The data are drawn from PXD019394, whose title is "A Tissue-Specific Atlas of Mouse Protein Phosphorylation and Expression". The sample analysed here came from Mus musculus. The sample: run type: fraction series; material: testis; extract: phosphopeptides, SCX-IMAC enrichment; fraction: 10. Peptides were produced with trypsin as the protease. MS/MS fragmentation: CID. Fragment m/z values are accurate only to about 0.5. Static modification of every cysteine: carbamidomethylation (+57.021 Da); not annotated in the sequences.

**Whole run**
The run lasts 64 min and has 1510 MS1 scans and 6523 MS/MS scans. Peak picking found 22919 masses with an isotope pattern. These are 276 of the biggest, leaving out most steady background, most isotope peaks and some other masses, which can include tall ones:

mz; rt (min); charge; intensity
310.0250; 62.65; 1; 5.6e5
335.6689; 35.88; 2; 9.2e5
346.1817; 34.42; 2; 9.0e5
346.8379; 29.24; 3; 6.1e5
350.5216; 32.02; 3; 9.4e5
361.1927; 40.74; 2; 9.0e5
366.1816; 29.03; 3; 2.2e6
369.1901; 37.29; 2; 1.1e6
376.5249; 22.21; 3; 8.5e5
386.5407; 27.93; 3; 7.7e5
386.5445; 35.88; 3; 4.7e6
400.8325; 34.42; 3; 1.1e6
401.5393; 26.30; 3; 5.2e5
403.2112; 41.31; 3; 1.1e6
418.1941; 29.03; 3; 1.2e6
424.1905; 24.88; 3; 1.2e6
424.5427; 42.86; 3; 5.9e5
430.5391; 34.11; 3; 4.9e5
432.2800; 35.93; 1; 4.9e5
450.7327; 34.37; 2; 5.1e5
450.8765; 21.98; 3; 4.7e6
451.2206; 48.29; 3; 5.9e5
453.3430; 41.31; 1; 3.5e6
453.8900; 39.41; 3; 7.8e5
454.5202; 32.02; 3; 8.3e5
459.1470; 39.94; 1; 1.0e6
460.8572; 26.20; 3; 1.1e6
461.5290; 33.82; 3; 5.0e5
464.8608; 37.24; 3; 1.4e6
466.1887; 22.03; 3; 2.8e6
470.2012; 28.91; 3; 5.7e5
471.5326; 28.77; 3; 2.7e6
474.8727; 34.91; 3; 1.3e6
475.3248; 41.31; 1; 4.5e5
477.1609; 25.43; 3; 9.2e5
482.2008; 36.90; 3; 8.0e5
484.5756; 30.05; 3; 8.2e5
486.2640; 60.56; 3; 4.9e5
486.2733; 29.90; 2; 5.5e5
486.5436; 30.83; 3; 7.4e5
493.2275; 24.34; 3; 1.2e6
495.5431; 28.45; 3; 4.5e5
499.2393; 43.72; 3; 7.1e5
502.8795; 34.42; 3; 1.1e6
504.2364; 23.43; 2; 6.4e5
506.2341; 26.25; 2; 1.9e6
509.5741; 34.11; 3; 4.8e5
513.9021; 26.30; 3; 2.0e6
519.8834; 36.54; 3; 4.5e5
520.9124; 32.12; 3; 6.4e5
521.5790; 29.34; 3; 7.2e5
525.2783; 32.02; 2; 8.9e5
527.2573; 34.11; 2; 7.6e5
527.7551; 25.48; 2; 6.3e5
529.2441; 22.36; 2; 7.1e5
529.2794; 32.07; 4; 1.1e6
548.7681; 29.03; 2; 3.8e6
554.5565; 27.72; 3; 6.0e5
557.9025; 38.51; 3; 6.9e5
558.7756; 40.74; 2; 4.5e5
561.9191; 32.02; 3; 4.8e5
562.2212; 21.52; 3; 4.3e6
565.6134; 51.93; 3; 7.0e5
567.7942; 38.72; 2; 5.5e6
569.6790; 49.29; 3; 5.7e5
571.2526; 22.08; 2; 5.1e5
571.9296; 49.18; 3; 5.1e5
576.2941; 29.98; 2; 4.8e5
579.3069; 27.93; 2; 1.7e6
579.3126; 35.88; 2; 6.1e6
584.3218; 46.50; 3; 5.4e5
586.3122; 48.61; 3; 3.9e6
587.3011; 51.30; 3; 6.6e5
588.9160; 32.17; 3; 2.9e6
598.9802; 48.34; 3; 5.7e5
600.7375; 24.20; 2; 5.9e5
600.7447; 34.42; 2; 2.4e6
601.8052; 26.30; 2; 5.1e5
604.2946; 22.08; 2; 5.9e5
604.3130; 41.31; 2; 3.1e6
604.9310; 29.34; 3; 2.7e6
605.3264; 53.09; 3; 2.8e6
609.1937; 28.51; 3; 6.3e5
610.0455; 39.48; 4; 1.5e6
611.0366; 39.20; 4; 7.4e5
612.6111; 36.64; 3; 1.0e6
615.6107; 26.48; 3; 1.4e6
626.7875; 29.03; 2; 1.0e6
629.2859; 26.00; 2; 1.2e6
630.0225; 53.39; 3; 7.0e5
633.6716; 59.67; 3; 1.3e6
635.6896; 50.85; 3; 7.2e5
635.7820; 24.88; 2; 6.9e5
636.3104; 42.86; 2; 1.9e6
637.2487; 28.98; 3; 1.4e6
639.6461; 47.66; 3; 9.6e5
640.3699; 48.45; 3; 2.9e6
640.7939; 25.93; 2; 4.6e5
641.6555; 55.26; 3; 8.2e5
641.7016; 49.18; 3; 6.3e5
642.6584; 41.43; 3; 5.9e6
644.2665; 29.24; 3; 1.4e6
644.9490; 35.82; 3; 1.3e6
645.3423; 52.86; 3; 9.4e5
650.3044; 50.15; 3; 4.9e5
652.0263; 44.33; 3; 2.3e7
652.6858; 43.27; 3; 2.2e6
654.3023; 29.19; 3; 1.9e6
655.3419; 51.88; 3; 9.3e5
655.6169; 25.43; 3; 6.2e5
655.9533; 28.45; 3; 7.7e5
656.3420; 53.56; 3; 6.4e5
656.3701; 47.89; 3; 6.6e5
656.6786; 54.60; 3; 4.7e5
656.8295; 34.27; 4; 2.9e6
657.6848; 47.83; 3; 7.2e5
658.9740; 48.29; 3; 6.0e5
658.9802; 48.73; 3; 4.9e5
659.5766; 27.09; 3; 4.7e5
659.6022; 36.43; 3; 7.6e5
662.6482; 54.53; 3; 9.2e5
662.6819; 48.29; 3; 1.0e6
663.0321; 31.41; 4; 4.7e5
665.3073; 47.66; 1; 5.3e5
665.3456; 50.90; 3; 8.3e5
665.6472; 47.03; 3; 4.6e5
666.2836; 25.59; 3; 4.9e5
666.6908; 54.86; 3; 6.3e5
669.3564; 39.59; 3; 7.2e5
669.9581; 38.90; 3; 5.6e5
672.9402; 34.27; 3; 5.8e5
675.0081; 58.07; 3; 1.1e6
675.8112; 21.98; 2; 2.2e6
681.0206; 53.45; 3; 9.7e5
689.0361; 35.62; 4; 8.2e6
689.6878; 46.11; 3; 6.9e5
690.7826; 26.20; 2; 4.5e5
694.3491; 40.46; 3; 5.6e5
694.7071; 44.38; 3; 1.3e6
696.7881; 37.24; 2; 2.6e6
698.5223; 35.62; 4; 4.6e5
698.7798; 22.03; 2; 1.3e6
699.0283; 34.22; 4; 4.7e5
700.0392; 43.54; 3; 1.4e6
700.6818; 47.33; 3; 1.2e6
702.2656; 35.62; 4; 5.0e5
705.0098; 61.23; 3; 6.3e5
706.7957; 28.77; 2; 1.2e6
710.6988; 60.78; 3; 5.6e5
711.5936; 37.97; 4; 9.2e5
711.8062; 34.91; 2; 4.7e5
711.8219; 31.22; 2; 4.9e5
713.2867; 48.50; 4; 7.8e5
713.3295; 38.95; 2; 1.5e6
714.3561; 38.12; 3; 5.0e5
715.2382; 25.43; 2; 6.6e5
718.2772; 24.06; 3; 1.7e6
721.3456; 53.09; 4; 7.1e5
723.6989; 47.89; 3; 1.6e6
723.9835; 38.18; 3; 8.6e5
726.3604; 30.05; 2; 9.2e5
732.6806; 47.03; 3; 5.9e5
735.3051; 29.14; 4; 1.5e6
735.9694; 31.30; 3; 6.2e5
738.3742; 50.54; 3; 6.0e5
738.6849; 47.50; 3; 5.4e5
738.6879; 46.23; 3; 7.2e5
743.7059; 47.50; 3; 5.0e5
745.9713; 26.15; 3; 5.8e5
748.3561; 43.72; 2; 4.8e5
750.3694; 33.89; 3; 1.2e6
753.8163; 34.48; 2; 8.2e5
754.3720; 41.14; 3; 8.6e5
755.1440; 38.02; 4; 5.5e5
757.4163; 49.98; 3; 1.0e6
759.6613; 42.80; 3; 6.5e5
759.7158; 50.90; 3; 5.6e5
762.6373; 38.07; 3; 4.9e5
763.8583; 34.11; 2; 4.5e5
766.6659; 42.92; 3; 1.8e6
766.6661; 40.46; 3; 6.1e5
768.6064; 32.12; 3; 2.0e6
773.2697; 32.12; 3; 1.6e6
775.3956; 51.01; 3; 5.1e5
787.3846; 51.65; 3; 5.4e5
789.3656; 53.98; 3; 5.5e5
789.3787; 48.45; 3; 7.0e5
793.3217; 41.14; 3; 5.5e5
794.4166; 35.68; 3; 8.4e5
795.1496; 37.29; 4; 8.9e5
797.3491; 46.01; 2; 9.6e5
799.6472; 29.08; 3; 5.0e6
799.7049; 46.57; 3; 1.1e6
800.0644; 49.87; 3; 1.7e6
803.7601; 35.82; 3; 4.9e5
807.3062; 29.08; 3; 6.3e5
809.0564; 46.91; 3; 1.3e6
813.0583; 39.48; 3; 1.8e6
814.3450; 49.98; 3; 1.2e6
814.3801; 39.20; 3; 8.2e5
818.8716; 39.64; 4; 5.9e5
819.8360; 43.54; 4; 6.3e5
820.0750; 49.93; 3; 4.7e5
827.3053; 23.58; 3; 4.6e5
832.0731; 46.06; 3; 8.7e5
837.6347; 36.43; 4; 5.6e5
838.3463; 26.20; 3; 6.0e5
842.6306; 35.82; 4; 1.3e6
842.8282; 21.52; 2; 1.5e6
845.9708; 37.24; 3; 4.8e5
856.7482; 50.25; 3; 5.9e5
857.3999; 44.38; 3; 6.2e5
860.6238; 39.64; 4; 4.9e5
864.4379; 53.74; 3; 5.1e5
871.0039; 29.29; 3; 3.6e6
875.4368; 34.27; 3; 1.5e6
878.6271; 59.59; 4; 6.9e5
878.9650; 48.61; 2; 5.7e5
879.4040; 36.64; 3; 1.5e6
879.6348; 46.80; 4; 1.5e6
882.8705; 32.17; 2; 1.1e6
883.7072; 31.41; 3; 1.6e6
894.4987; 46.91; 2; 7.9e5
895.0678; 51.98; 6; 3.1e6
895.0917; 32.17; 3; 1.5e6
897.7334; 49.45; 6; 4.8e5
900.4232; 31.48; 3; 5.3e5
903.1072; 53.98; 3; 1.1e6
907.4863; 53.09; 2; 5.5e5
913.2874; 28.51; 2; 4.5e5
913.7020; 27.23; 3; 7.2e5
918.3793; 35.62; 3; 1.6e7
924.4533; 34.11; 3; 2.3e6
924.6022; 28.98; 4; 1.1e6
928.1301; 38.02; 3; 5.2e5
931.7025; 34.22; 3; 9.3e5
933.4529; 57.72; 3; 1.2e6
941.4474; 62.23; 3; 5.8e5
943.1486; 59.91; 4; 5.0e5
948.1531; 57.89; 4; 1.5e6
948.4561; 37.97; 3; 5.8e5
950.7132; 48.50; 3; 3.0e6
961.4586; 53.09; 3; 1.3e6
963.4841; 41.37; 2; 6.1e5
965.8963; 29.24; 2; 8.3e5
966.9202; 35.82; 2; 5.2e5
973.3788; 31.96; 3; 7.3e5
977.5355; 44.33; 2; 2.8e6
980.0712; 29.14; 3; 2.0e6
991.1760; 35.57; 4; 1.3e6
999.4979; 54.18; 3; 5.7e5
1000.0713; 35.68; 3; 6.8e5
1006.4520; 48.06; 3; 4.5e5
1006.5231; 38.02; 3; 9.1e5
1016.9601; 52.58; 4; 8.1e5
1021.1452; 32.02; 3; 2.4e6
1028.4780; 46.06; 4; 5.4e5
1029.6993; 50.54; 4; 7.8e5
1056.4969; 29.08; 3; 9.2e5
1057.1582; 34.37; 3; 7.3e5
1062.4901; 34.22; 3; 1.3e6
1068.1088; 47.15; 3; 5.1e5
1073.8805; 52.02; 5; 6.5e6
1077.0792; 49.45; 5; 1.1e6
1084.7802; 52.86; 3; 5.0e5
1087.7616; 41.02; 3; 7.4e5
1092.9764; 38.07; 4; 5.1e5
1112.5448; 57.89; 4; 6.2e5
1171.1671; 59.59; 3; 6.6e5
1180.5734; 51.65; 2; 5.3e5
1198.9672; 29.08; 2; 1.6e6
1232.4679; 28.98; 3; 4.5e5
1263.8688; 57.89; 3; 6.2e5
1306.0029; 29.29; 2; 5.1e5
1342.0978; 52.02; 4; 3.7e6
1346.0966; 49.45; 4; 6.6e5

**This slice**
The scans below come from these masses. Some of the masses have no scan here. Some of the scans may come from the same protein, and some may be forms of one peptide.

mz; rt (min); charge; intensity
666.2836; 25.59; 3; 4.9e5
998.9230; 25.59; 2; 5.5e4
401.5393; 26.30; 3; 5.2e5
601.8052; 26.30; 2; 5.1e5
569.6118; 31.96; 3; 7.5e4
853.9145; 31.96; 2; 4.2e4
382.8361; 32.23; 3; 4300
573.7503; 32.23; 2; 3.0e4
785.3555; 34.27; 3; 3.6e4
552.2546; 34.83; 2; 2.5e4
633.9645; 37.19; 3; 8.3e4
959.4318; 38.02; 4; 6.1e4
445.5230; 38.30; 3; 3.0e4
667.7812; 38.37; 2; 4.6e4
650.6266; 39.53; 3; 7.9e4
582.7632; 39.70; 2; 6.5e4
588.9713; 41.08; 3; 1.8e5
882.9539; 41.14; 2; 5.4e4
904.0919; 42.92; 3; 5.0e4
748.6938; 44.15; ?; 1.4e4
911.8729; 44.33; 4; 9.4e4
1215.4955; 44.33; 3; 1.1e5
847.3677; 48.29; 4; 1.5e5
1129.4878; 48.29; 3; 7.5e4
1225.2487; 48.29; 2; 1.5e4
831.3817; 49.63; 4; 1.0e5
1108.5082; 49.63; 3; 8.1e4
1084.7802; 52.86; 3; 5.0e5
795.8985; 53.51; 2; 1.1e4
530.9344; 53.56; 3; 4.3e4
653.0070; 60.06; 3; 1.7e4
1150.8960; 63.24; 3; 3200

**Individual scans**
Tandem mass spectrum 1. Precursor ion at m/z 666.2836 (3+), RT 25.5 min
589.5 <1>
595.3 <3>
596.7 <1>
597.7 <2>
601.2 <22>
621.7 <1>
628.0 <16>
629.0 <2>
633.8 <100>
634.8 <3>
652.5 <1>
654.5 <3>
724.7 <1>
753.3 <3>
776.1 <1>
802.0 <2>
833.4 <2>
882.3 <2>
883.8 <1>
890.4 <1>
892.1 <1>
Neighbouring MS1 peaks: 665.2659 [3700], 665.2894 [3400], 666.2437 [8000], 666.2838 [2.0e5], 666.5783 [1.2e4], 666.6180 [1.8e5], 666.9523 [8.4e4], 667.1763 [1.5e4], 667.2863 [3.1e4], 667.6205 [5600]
Peak assignments: y17^3+ 595.3; b17-H3PO4^2+ 833.4; precursor-H3PO4^3+ 633.8
Likeliest peptide: RGT[Phospho]GGS[Phospho]ESSKANGLTAESK [very weak]; else RGTGGS[Phospho]ES[Phospho]SKANGLTAESK [very weak]; else RGTGGSES[Phospho]S[Phospho]KANGLTAESK [very weak]; else RGTGGS[Phospho]ESS[Phospho]KANGLTAESK [very weak]
Localization is not certain.

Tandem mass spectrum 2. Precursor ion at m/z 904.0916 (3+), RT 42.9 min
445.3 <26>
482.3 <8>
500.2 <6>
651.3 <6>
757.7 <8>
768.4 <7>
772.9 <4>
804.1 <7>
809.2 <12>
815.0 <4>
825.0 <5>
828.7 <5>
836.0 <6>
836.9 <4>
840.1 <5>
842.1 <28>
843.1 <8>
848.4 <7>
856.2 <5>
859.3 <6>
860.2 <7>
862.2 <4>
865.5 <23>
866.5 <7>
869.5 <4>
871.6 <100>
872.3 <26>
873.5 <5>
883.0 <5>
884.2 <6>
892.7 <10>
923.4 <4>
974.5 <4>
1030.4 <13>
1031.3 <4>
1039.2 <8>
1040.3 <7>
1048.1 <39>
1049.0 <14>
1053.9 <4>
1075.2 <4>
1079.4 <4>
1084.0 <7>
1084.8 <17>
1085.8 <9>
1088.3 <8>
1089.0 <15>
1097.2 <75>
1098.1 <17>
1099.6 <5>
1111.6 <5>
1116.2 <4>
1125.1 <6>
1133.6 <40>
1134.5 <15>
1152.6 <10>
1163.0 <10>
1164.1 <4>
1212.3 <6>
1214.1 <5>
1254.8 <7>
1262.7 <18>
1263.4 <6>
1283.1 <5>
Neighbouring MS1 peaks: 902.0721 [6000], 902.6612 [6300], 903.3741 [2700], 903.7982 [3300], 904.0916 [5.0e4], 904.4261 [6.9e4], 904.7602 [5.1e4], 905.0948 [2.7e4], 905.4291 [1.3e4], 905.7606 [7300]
Peak assignments: y4 445.3; y7 +SHV 768.4; y12^2+ 651.3; y20^2+ 1097.2; y23^2+ +TTE 1262.7; y23^3+ 842.1; b20^2+ 1084.0; b21^2+ +V 1133.6; y21-H2O^2+ 1152.6; y22-H3PO4^2+ 1163.0; b5-H2O 500.2; b11-H3PO4 1099.6; b17-H3PO4^2+ 865.5; b21-H3PO4^2+ 1084.8; y9 or b10 1030.4; y20-H3PO4^2+ or y19^2+ 1048.1; precursor-H3PO4^3+ 871.6
Likeliest peptide: SVTTEPSSLKS[Phospho]PDASIFDSHVPSNK [moderate]; else SVTTEPSS[Phospho]LKSPDASIFDSHVPSNK [very weak]; else SVTTEPS[Phospho]SLKSPDASIFDSHVPSNK [very weak]
Localization is not certain.

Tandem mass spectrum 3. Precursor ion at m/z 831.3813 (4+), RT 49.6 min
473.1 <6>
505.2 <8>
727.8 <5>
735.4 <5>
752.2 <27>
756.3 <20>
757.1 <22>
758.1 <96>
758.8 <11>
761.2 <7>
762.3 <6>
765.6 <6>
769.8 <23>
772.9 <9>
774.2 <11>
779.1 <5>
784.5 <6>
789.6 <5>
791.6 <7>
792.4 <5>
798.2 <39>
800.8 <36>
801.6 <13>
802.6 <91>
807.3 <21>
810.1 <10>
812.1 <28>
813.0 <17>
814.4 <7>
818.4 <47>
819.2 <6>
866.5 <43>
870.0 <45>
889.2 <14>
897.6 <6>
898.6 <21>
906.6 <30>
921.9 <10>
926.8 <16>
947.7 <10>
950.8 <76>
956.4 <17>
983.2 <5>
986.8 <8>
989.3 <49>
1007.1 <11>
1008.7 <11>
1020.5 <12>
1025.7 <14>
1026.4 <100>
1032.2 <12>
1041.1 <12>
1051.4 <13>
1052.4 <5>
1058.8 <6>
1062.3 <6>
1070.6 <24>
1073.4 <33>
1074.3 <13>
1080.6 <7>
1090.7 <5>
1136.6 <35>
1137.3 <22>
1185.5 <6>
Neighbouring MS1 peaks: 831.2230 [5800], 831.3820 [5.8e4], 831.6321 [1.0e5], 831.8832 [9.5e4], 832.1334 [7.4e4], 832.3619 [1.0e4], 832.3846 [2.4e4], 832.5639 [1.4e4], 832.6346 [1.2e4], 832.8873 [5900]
Peak assignments: y8 898.6; y9 +Q 1026.4; y13^2+ 756.3; y15^2+ +NI 870.0; y16^2+ +L 926.8; y19^2+ +PCY 1136.6; y19^3+ 758.1; y22^3+ +PVK 866.5; y23^3+ +S[Phospho] 921.9; y24^3+ +S 950.8; y25^3+ +D 989.3; y26^3+ +Q 1032.2; b4 473.1; b9 1051.4; b15^2+ 906.6; b14-H3PO4^2+ or y20^3+ 800.8; b9 iso1 1052.4
Likeliest peptide: NDQDSS[Phospho]PVKPCYLNILENEQQLNSATHK [moderate]; else NDQDS[Phospho]SPVKPCYLNILENEQQLNSATHK [very weak]
Localization is not certain.

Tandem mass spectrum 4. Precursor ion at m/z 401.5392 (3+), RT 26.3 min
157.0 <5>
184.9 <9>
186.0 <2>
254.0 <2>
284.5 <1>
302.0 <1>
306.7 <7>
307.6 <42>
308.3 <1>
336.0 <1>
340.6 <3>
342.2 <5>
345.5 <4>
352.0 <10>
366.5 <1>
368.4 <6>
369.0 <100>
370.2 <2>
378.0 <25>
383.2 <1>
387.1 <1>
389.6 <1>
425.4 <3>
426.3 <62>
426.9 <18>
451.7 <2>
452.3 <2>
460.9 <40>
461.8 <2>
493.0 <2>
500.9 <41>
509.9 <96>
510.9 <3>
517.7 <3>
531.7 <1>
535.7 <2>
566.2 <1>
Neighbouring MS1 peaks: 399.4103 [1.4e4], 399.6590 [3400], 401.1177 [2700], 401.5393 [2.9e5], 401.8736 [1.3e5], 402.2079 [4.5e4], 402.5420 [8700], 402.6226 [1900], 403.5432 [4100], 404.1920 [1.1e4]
Peak assignments: y5^2+ 306.7; y8^2+ +PAA 426.3; y9^2+ +S[Phospho] 509.9; b2 +AL 184.9; b3 +S[Phospho] 352.0; y9-H3PO4^2+ 460.9; b3-H3PO4 254.0; y7^2+ or y10^3+ 378.0; precursor-H3PO4^3+ 369.0
Likeliest peptide: ALS[Phospho]PAAPRPSR [very strong]

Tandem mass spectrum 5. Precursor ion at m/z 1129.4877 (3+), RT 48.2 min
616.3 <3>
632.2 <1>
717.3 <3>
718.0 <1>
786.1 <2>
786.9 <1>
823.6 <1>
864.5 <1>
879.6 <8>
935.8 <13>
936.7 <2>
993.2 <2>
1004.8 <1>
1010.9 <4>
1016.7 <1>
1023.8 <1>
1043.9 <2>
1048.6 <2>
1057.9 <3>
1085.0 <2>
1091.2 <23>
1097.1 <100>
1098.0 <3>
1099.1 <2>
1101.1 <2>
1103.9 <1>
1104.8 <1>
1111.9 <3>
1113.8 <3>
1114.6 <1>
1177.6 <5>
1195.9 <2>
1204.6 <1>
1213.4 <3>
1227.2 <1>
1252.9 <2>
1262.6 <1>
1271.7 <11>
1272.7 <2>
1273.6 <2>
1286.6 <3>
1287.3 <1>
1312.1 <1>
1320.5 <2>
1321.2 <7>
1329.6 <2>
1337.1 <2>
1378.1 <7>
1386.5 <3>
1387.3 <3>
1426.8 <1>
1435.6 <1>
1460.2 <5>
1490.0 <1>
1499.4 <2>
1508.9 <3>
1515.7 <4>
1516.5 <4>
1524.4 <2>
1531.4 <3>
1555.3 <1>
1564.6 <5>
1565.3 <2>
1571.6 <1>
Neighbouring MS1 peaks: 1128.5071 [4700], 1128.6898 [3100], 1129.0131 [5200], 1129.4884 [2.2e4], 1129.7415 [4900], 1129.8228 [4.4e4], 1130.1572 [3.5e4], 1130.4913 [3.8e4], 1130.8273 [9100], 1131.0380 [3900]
Peak assignments: y5 616.3; y6 +T 717.3; y14^2+ 879.6; y22^2+ 1320.5; y23^2+ +D 1378.1; b13 1516.5; y22-H3PO4^2+ 1271.7; y25-H3PO4^2+ 1460.2; y26-H3PO4^2+ 1524.4; b20-H3PO4^2+ 1177.6; b21-H3PO4^2+ 1213.4; b22-H3PO4^2+ 1286.6; b23-H3PO4^2+ 1337.1; y15^2+ or y8 935.8; precursor-H3PO4^3+ 1097.1
Likeliest peptide: IQQFDDGGS[Phospho]DEEDIWEEKHIAFTPESQR [very strong]

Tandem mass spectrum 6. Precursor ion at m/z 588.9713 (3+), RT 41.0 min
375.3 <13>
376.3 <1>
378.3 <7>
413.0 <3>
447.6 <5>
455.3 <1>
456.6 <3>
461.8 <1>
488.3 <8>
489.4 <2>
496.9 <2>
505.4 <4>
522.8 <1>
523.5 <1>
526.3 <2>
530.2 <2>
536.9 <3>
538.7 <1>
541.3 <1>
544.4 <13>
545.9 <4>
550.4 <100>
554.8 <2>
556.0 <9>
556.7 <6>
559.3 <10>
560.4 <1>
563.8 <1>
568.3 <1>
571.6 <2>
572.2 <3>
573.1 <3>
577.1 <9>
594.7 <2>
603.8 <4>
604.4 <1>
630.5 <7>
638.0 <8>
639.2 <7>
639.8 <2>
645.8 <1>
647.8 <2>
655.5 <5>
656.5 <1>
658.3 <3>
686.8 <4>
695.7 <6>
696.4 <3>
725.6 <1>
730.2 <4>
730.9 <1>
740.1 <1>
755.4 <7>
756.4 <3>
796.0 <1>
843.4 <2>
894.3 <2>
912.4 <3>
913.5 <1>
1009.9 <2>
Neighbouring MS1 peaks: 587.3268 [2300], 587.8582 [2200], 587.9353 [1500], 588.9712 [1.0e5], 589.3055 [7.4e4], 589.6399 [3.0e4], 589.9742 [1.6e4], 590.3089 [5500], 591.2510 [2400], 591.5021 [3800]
Peak assignments: y3 +SLR 375.3; y4 +I 488.3; y5 +A 559.3; y7^2+ +PV 378.3; y10^2+ +TSS[Phospho] 556.0; b5 526.3; b6 +E 655.5; b8 +TS 843.4; b11^2+ +S[Phospho]PV 603.8; y3 iso1 376.3; y4 iso1 489.4; y5 iso1 560.4; b6 iso1 656.5
Likeliest peptide: RQGLAETSS[Phospho]PVAISLR [very strong]

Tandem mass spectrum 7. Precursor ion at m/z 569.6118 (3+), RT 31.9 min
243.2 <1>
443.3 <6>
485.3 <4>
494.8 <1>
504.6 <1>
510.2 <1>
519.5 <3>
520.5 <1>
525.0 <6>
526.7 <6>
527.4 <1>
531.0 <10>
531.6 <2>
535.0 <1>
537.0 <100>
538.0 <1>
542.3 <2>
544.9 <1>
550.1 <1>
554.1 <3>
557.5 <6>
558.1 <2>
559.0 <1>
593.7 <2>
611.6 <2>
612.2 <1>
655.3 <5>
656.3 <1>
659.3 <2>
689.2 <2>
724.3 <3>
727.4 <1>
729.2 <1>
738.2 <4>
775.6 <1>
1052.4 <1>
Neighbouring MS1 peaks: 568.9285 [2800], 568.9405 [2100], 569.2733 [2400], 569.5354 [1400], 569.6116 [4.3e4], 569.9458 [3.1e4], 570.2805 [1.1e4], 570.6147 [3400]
Peak assignments: y5 485.3; y10 1052.4; y10^2+ 526.7; b6 655.3; b9^2+ +S[Phospho]PE 525.0; b14^2+ 738.2; b7-H3PO4 724.3; b10-H3PO4^2+ 519.5; precursor-H3PO4^3+ 537.0; b6 iso1 656.3
Likeliest peptide: RVTNAIS[Phospho]PESSPGVGR [very strong]

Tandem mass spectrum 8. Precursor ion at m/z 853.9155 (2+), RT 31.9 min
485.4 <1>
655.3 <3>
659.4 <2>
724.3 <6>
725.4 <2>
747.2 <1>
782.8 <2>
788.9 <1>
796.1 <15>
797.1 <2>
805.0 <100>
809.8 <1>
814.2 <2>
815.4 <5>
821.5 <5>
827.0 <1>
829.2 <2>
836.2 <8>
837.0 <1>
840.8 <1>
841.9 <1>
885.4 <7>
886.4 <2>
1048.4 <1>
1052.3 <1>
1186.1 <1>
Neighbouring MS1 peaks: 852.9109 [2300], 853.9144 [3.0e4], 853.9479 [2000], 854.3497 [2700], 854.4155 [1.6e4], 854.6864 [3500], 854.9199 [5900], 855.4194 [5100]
Peak assignments: y9 885.4; b6 655.3; b7-H3PO4 724.3; b8-H3PO4 821.5; precursor-H3PO4^2+ 805.0; b7-H3PO4 iso1 725.4; y9 iso1 886.4
Likeliest peptide: RVTNAIS[Phospho]PESSPGVGR [strong]

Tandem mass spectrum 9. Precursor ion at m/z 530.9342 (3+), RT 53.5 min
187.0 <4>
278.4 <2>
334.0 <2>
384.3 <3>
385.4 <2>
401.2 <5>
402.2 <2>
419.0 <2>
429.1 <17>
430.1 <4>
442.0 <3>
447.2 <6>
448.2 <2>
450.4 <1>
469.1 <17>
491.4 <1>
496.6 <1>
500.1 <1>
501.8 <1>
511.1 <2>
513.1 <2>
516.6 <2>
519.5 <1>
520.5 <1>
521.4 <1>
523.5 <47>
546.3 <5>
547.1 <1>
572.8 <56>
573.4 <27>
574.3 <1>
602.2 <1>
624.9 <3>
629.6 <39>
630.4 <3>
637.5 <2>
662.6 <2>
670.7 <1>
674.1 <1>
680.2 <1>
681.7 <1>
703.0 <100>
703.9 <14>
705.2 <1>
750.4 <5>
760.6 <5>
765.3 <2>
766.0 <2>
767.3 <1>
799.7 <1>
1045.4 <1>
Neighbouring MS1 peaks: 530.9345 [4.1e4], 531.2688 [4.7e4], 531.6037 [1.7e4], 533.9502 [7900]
Peak assignments: y6^2+ 384.3; y7^2+ +D 442.0; y8^2+ +Y 523.5; y9^2+ +V 572.8; y10^2+ +L 629.6; y11^2+ +F 703.0; y11^3+ 469.1; y12^2+ +D 760.6; b2 +AD 187.0; b3 +F 334.0; b4 +L 447.2; b5 +V 546.3; y6-NH3 750.4; b4-H2O 429.1; b4-H2O iso1 430.1; b4 iso1 448.2; b5 iso1 547.1
Likeliest peptide: ADFLVYDVLDQHR [very strong]

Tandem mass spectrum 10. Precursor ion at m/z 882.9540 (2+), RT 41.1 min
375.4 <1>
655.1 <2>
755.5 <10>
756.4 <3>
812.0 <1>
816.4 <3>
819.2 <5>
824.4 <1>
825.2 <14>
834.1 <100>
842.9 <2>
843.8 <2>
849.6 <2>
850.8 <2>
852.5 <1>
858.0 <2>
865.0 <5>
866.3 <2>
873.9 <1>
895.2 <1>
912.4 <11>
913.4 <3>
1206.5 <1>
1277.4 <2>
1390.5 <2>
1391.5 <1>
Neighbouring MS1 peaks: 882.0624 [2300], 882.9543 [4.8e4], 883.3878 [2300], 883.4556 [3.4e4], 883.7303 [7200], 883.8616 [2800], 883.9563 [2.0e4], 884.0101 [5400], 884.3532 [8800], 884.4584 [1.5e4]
Peak assignments: y7 755.5; b6 655.1; b11 1206.5; b13 +AI 1390.5; y8-H3PO4 824.4; b8-H2O 825.2; b9-H3PO4 912.4; precursor-H3PO4^2+ 834.1; b9-H3PO4 iso1 913.4; b13 iso1 1391.5
Likeliest peptide: RQGLAETSS[Phospho]PVAISLR [moderate]; else RQGLAETS[Phospho]SPVAISLR [very weak]
Localization is not certain.

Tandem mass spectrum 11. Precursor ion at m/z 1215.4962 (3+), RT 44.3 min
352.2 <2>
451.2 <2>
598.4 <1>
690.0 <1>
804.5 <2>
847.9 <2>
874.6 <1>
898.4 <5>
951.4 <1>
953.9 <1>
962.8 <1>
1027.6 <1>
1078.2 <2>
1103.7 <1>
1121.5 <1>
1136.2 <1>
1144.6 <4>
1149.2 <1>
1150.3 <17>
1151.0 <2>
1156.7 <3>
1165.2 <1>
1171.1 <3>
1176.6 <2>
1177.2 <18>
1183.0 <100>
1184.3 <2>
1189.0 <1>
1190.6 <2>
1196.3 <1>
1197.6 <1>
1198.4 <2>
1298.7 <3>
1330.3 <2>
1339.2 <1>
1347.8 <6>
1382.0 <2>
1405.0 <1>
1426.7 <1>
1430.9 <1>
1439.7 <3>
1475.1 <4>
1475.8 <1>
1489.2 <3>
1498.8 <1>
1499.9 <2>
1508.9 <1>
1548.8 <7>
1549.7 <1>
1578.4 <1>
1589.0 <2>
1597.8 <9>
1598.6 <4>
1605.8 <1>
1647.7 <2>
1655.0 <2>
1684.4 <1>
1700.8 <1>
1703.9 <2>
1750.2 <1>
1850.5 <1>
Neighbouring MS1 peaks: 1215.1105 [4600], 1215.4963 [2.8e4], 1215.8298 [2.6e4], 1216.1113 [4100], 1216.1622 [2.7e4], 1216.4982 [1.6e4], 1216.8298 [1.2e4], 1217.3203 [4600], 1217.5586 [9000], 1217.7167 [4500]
Peak assignments: y15^2+ 898.4; y22^2+ 1347.8; y26^2+ 1597.8; y28^2+ +IV 1703.9; b3 +THI 352.2; b20^2+ 1198.4; y20-H3PO4^2+ 1177.2; y22-H3PO4^2+ 1298.7; y24-H3PO4^2+ 1439.7; y25-H3PO4^2+ 1475.1; y26-H3PO4^2+ 1548.8; precursor-H3PO4^3+ 1183.0
Likeliest peptide: THIVFAS[Phospho]DNES[Phospho]ETEETSTQEQSCPEKELMK [moderate]; else THIVFAS[Phospho]DNESET[Phospho]EETSTQEQSCPEKELMK [very weak]
Localization is not certain.

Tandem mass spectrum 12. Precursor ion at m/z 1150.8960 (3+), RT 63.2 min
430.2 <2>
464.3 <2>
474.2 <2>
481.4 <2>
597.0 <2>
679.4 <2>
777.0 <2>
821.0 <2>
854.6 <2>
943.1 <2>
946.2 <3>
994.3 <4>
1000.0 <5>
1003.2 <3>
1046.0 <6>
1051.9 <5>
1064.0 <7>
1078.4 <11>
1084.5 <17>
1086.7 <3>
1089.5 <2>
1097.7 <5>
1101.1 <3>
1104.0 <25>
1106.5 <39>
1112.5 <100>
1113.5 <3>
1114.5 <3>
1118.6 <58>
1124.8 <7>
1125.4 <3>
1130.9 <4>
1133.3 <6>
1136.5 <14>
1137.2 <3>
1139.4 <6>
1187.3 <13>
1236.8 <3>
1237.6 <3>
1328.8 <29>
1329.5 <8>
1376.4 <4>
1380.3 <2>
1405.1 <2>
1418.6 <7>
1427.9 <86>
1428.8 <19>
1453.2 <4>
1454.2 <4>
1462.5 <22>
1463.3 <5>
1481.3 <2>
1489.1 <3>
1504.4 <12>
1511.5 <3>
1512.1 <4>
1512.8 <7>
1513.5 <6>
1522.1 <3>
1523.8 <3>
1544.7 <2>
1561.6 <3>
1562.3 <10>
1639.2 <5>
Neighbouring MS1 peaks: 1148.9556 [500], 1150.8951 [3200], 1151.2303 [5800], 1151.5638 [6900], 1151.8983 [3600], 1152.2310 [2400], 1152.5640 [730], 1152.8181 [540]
Peak assignments: y4 474.2; y17^2+ 943.1; y19^2+ +EL 1064.0; y21^2+ +FV 1187.3; y22^2+ +V 1236.8; y24^2+ +PS 1328.8; y26^2+ +PT 1427.9; y27^2+ +S[Phospho] 1511.5; y29^3+ +KT 1084.5; b4 430.2; b10 1078.4; b27^2+ 1489.1; y27-H3PO4^2+ 1462.5; y28-H3PO4^2+ 1512.8; precursor-H3PO4^3+ 1118.6
Likeliest peptide: AEKTS[Phospho]PTPSVFVELGEEELEAVTARPEAVER [moderate]; else AEKTSPT[Phospho]PSVFVELGEEELEAVTARPEAVER [very weak]
Localization is not certain.

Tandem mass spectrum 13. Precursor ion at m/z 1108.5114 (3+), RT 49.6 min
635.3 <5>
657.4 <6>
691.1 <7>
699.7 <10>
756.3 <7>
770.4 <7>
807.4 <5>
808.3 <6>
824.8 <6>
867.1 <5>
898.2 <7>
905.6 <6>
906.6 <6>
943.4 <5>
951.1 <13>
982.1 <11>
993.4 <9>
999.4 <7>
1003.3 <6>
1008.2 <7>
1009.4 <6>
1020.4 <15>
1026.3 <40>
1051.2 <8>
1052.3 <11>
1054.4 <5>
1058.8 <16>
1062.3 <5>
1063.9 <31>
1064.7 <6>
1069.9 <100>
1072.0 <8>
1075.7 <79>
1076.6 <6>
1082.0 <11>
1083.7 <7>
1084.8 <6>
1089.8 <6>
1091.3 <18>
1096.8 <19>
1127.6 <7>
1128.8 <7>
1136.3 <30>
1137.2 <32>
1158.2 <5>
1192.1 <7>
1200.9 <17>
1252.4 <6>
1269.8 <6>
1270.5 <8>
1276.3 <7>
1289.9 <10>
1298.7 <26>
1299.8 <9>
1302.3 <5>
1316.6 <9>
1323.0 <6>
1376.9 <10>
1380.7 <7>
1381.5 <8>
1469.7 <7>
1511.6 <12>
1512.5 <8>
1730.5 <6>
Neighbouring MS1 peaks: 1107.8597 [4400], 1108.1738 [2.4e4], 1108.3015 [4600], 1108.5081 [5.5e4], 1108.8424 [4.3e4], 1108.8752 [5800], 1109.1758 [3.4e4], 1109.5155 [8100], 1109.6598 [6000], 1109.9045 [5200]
Peak assignments: y7 770.4; y8 +Q 898.2; y9 +Q 1026.3; y11^2+ +NE 635.3; y12^2+ +E 699.7; y13 +L 1511.6; y13^2+ 756.3; y19^2+ 1136.3; y20^2+ +K 1200.9; y22^2+ +PV 1298.7; y24^3+ +SS[Phospho] 951.1; y27^3+ +DQD 1069.9; b9 1051.2; b25^2+ 1469.7; y11-NH3 1252.4; y24-H3PO4^2+ 1376.9; y22-NH3^2+ or y22-H2O^2+ 1289.9; precursor-H3PO4^3+ 1075.7; y13 iso1 1512.5
Likeliest peptide: NDQDSS[Phospho]PVKPCYLNILENEQQLNSATHK with an M+1 precursor [moderate]; else NDQDS[Phospho]SPVKPCYLNILENEQQLNSATHK with an M+1 precursor [very weak]
Localization is not certain.

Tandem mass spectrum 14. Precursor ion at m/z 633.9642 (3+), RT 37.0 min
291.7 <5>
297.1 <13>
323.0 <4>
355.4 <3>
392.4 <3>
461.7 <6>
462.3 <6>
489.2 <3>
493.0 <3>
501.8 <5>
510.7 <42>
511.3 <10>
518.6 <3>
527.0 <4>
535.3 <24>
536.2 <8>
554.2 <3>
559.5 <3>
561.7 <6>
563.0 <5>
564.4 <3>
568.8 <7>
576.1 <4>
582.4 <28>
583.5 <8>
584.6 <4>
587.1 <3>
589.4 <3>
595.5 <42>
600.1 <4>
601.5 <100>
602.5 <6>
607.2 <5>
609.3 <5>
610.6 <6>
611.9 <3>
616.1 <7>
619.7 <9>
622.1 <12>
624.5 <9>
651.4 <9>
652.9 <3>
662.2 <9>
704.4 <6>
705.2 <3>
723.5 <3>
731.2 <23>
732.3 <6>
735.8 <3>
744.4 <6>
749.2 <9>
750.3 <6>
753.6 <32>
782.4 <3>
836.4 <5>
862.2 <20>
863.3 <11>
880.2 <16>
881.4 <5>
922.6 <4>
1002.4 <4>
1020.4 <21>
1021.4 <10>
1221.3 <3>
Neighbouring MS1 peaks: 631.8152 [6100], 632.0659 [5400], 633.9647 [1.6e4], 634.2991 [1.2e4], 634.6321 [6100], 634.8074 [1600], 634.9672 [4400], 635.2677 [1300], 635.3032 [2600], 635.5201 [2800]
Peak assignments: y5 582.4; y5^2+ 291.7; y7 +S[Phospho]S 836.4; y9 +PS 1020.4; y9^2+ 510.7; y11^2+ +SM 619.7; y14^2+ +PGL 753.6; b6 662.2; b7 +S 749.2; b8 +M 880.2; b9^2+ +P 489.2; b11^2+ +SS[Phospho] 616.1; y9-H2O 1002.4; y9-H3PO4^2+ 461.7; y14-H3PO4^2+ 704.4; b3-H3PO4 297.1; b7-H2O 731.2; b8-H3PO4 782.4; b8-H2O 862.2; precursor-H3PO4^3+ 601.5; y5 iso1 583.5; b7-H2O iso1 732.3; b7 iso1 750.3; b8-H2O iso1 863.3; b8 iso1 881.4; y9 iso1 1021.4
Likeliest peptide: RAS[Phospho]PGLSMPSS[Phospho]SPPIKK [weak]; else RAS[Phospho]PGLSMPSSS[Phospho]PPIKK [very weak]; else RAS[Phospho]PGLSMPS[Phospho]SSPPIKK [very weak]
Localization is not certain.

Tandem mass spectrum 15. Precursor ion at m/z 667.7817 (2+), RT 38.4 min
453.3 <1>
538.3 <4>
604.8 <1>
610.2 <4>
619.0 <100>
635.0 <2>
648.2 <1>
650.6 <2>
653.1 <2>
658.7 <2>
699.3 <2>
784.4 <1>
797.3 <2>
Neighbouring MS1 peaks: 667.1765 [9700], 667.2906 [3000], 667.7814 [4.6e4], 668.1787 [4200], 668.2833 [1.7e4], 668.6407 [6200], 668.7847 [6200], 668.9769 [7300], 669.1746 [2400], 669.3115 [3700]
Peak assignments: y4 538.3; b7 797.3; b5-H3PO4 453.3; b7-H3PO4 699.3; precursor-H3PO4^2+ 619.0; precursor-H2O^2+ 658.7
Likeliest peptide: GRLGS[Phospho]MDSFER [strong]

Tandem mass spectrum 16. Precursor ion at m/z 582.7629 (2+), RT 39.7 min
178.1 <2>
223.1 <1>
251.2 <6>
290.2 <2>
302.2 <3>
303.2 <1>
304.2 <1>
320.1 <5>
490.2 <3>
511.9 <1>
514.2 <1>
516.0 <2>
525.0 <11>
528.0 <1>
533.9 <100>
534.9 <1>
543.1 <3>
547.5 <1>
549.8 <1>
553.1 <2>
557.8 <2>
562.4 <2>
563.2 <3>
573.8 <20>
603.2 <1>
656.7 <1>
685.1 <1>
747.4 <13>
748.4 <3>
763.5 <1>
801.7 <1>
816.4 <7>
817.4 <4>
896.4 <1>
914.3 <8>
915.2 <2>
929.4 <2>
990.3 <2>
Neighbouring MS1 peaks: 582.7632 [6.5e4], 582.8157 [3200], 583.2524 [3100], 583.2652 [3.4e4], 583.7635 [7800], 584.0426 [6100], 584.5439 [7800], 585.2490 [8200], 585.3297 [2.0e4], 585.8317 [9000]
Peak assignments: y3 +WER 490.2; y4^2+ +L 302.2; y6 +GS 747.4; y7 +S[Phospho] 914.3; b2 +HL 251.2; b8 990.3; y7-H3PO4 816.4; y8-H3PO4 929.4; b3-H3PO4 320.1; b7-H3PO4 763.5; precursor-H3PO4^2+ 533.9; precursor-H2O^2+ 573.8; y6 iso1 748.4; y7-H3PO4 iso1 817.4; y7 iso1 915.2
Likeliest peptide: HLS[Phospho]GSLWER [strong]

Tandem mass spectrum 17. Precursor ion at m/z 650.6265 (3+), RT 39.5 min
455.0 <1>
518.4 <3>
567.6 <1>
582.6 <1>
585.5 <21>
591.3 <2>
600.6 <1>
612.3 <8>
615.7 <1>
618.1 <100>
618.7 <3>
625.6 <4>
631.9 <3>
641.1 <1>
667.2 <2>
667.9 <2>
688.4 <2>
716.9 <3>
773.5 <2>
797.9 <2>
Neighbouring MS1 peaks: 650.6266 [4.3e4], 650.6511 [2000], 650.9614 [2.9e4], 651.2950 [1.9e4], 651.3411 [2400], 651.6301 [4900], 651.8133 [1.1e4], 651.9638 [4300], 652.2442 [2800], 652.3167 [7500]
Peak assignments: y4 518.4; b9^2+ 631.9; b10^2+ +A 667.2; b11^2+ +V 716.9; b12^2+ +L 773.5; b10-H3PO4^2+ 618.7; b11-H3PO4^2+ 667.9; precursor-H3PO4^3+ 618.1
Likeliest peptide: TRS[Phospho]QS[Phospho]REEQAVLMVR [strong]; else T[Phospho]RSQS[Phospho]REEQAVLMVR [very weak]; else T[Phospho]RS[Phospho]QSREEQAVLMVR [very weak]
Localization is not certain.

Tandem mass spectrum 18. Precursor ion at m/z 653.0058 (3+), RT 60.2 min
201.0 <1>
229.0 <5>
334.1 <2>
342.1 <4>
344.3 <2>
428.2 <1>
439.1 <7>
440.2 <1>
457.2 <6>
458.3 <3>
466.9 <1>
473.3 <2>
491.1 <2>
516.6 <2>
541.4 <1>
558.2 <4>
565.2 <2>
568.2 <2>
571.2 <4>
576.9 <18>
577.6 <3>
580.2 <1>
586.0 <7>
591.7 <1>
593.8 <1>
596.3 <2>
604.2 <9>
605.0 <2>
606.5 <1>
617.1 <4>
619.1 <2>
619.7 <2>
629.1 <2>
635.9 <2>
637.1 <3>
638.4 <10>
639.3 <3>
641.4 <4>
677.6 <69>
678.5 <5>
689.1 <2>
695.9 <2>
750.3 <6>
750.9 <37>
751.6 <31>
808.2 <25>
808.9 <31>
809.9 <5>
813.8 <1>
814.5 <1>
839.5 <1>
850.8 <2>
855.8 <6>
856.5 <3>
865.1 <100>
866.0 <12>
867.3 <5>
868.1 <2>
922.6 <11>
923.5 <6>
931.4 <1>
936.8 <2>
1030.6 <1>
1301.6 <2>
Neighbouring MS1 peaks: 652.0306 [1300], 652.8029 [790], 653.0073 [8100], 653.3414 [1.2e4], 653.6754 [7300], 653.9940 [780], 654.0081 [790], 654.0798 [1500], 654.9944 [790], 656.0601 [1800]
Peak assignments: y12^2+ 677.6; y13^2+ +F 750.9; y14^2+ +D 808.2; y15^2+ +L 865.1; y15^3+ 576.9; y16^2+ +D 922.6; b2 +LD 229.0; b3 +L 342.1; b4 +D 457.2; b5 +F 604.2; b11 1301.6; y6-H2O 638.4; y11-H2O^2+ 619.7; y15-H2O^2+ 855.8; b4-H2O 439.1; b4-H2O iso1 440.2; b4 iso1 458.3
Likeliest peptide: LDLDFPNLPYLIDGSHK [very strong]

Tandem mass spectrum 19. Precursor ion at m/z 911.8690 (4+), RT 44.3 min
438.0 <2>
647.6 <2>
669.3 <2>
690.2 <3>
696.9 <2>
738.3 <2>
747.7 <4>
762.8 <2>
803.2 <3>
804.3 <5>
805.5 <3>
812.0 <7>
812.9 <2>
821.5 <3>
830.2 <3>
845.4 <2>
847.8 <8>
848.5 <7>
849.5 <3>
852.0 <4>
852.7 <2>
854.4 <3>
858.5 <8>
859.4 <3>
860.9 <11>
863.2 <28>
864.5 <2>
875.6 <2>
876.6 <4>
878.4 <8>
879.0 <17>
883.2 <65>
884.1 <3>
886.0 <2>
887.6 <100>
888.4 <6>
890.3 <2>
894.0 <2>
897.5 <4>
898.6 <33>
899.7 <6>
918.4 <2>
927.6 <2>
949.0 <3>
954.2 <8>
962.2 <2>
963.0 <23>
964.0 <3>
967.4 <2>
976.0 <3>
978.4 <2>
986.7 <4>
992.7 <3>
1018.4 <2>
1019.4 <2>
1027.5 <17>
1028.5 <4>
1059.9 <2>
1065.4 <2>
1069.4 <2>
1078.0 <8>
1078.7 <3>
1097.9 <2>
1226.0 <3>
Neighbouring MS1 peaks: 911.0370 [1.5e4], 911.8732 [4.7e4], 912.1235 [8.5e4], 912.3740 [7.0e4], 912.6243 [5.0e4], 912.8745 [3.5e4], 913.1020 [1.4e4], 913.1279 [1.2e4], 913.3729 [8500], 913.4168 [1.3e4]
Peak assignments: y14^2+ 847.8; y15^2+ +T 898.6; y16^2+ +E 963.0; y17^2+ +E 1027.5; y18^2+ +T 1078.0; y20^2+ +S[Phospho]E 1226.0; b9 1065.4; b16^2+ 976.0; b12-H3PO4^2+ 696.9; b15-H3PO4^2+ 876.6; b14^2+ or y21^3+ 860.9; precursor-H3PO4^4+ 887.6
Likeliest peptide: THIVFAS[Phospho]DNES[Phospho]ETEETSTQEQSCPEKELMK [moderate]; else T[Phospho]HIVFASDNES[Phospho]ETEETSTQEQSCPEKELMK [very weak]
Localization is not certain.

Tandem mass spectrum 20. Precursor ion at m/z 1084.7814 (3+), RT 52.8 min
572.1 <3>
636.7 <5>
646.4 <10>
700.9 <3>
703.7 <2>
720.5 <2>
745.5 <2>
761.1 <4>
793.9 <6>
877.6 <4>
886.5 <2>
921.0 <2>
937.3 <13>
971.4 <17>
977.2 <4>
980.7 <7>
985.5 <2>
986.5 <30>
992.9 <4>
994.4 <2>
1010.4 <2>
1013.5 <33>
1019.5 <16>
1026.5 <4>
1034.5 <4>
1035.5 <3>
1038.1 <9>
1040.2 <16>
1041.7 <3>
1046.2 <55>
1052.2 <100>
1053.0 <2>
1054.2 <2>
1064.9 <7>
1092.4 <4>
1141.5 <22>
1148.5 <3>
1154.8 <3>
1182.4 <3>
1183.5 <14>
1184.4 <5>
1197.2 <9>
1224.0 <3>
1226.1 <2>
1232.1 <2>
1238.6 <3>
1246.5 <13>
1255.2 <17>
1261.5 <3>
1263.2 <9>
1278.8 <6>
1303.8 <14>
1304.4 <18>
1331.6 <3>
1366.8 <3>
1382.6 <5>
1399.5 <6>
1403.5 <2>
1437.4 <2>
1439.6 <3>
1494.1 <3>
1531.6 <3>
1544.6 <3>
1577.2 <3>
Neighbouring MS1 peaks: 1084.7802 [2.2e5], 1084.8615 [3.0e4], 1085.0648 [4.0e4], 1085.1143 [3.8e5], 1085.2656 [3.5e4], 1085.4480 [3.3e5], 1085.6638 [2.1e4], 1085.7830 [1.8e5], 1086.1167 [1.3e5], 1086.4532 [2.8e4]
Peak assignments: y6 646.4; y9 +PID 971.4; y11 +PD 1183.5; b17^2+ 1141.5; b19^2+ +PI 1246.5; b20^2+ +D 1304.4; b10-H3PO4^2+ 636.7; b11-H3PO4 1439.6; b11-H3PO4^2+ 720.5; b13-H3PO4^2+ 877.6; b14-H3PO4^2+ 921.0; b15-H3PO4^2+ 986.5; b17-H3PO4^2+ 1092.4; b19-H3PO4^2+ 1197.2; b20-H3PO4^2+ 1255.2; precursor-H3PO4^3+ 1052.2; y11 iso1 1184.4
Likeliest peptide: RRQFDEES[Phospho]LES[Phospho]FS[Phospho]SMPDPIDPTTVTK [weak]; else RRQFDEES[Phospho]LES[Phospho]FSS[Phospho]MPDPIDPTTVTK [weak]
Localization is not certain.

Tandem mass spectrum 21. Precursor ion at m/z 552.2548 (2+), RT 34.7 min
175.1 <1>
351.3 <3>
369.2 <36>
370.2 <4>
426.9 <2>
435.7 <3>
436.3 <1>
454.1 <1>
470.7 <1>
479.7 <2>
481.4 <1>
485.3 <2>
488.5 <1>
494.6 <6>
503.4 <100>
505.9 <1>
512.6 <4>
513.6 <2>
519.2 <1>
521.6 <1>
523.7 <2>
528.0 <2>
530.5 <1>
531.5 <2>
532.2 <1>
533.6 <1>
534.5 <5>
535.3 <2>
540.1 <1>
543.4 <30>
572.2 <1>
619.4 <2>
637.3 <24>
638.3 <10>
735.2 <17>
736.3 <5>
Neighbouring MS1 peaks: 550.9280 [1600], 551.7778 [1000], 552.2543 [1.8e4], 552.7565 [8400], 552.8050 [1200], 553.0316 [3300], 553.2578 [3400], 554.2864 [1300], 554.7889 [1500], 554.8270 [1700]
Peak assignments: y3 +PPR 369.2; b5 735.2; y3-H2O 351.3; b5-H3PO4 637.3; precursor-H3PO4^2+ 503.4; precursor-H2O^2+ 543.4; b5-H3PO4 iso1 638.3; b5 iso1 736.3
Likeliest peptide: YSFRT[Phospho]PPR [weak]

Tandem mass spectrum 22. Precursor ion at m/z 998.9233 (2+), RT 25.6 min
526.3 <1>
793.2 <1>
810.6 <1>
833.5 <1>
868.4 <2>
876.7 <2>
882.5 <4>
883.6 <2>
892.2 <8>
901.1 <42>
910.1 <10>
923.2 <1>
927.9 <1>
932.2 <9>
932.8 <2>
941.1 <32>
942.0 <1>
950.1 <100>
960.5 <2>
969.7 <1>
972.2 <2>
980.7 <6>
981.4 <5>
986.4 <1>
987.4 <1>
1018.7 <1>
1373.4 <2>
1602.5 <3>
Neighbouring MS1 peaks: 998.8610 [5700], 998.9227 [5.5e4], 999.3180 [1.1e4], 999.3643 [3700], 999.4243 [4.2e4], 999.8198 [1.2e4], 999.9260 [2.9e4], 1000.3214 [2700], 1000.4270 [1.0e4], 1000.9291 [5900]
Peak assignments: b8 892.2; b17^2+ 882.5; precursor-H3PO4^2+ 950.1
Likeliest peptide: RGTGGS[Phospho]ES[Phospho]SKANGLTAESK [very weak]; else RGT[Phospho]GGSES[Phospho]SKANGLTAESK [very weak]; else RGT[Phospho]GGS[Phospho]ESSKANGLTAESK [very weak]; else RGTGGS[Phospho]ESS[Phospho]KANGLTAESK [very weak]
Localization is not certain.

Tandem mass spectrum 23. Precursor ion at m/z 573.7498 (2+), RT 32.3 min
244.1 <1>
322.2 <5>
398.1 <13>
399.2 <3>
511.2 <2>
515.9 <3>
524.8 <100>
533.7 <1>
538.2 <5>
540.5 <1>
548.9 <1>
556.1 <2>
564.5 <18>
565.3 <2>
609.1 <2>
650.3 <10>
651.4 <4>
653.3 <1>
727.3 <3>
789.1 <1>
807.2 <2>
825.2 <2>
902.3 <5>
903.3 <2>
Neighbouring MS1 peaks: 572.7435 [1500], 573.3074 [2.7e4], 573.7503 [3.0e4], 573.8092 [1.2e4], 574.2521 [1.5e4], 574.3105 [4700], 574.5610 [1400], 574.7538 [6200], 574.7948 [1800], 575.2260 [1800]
Peak assignments: y2 +FR 322.2; y4 +SE 538.2; b5 609.1; b7 +SE 825.2; b5-H3PO4 511.2; b7-H3PO4 727.3; precursor-H3PO4^2+ 524.8; precursor-H2O^2+ 564.5
Likeliest peptide: GRLS[Phospho]DSEFR [strong]

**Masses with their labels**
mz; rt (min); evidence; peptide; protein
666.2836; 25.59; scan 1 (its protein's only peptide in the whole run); RGT[Phospho]GGS[Phospho]ESSKANGLTAESK (only a guess); Sun2, if the peptide is right (rests on one peptide)
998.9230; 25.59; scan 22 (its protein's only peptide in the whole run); RGTGGS[Phospho]ES[Phospho]SKANGLTAESK (only a guess); Sun2, if the peptide is right (rests on one peptide)
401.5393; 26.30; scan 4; ALS[Phospho]PAAPRPSR; Gas2l1
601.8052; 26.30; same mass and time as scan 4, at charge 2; ALS[Phospho]PAAPRPSR; Gas2l1
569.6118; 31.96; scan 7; RVTNAIS[Phospho]PESSPGVGR; Pcm1
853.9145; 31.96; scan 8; RVTNAIS[Phospho]PESSPGVGR; Pcm1
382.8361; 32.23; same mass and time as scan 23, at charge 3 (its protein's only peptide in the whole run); GRLS[Phospho]DSEFR; Ankrd48 (rests on one peptide)
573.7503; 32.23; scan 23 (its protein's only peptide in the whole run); GRLS[Phospho]DSEFR; Ankrd48 (rests on one peptide)
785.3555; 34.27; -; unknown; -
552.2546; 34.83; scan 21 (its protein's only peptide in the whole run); YSFRT[Phospho]PPR (uncertain); Ticrr, if the peptide is right (rests on one peptide)
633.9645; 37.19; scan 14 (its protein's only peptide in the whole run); RAS[Phospho]PGLSMPSS[Phospho]SPPIKK (site uncertain); Klf3 (rests on one peptide)
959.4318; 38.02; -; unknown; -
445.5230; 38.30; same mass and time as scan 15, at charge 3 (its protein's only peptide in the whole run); GRLGS[Phospho]MDSFER; Tbc1d4 (rests on one peptide)
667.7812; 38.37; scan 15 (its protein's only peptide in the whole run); GRLGS[Phospho]MDSFER; Tbc1d4 (rests on one peptide)
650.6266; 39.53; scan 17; TRS[Phospho]QS[Phospho]REEQAVLMVR (site uncertain); Gas2l1
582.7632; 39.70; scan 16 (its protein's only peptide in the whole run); HLS[Phospho]GSLWER; Slc35a5 (rests on one peptide)
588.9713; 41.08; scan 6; RQGLAETSS[Phospho]PVAISLR; Pcm1
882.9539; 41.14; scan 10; RQGLAETSS[Phospho]PVAISLR (site uncertain); Pcm1
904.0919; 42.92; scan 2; SVTTEPSSLKS[Phospho]PDASIFDSHVPSNK (site uncertain); Zc3h14
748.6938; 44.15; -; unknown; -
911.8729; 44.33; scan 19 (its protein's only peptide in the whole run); THIVFAS[Phospho]DNES[Phospho]ETEETSTQEQSCPEKELMK (site uncertain); Nol8 (rests on one peptide)
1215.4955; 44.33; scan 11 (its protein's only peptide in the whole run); THIVFAS[Phospho]DNES[Phospho]ETEETSTQEQSCPEKELMK (site uncertain); Nol8 (rests on one peptide)
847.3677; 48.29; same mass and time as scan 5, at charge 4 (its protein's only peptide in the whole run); IQQFDDGGS[Phospho]DEEDIWEEKHIAFTPESQR; Ppp6r3 (rests on one peptide)
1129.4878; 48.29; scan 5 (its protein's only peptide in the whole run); IQQFDDGGS[Phospho]DEEDIWEEKHIAFTPESQR; Ppp6r3 (rests on one peptide)
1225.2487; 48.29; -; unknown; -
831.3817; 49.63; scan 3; NDQDSS[Phospho]PVKPCYLNILENEQQLNSATHK (site uncertain); Pcm1
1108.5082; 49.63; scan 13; NDQDSS[Phospho]PVKPCYLNILENEQQLNSATHK with an M+1 precursor (site uncertain); Pcm1
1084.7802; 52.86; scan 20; RRQFDEES[Phospho]LES[Phospho]FS[Phospho]SMPDPIDPTTVTK (site uncertain); Pcm1
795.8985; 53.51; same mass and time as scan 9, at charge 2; ADFLVYDVLDQHR; Gstm6
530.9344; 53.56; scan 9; ADFLVYDVLDQHR; Gstm6
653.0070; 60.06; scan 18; LDLDFPNLPYLIDGSHK; Gstm6
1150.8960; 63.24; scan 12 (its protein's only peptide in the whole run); AEKTS[Phospho]PTPSVFVELGEEELEAVTARPEAVER (site uncertain); Bcl2l13 (rests on one peptide)

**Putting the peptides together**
- Scans 3, 6, 7, 8, 10, 13 and 20: 4 peptides of Pericentriolar material 1 protein (Pcm1, Q9R0L6). These scans cover residues 59-74, 851-866, 1247-1272 and 1863-1890 of its 2025 residues.
- Scans 4 and 17: 2 peptides of GAS2-like protein 1 (Gas2l1, Q8JZP9). These scans cover residues 434-448 and 480-490 of its 678 residues.
- Scans 9 and 18: 2 peptides of Glutathione S-transferase Mu 6 (Gstm6, O35660). These scans cover residues 53-69 and 156-168 of its 218 residues.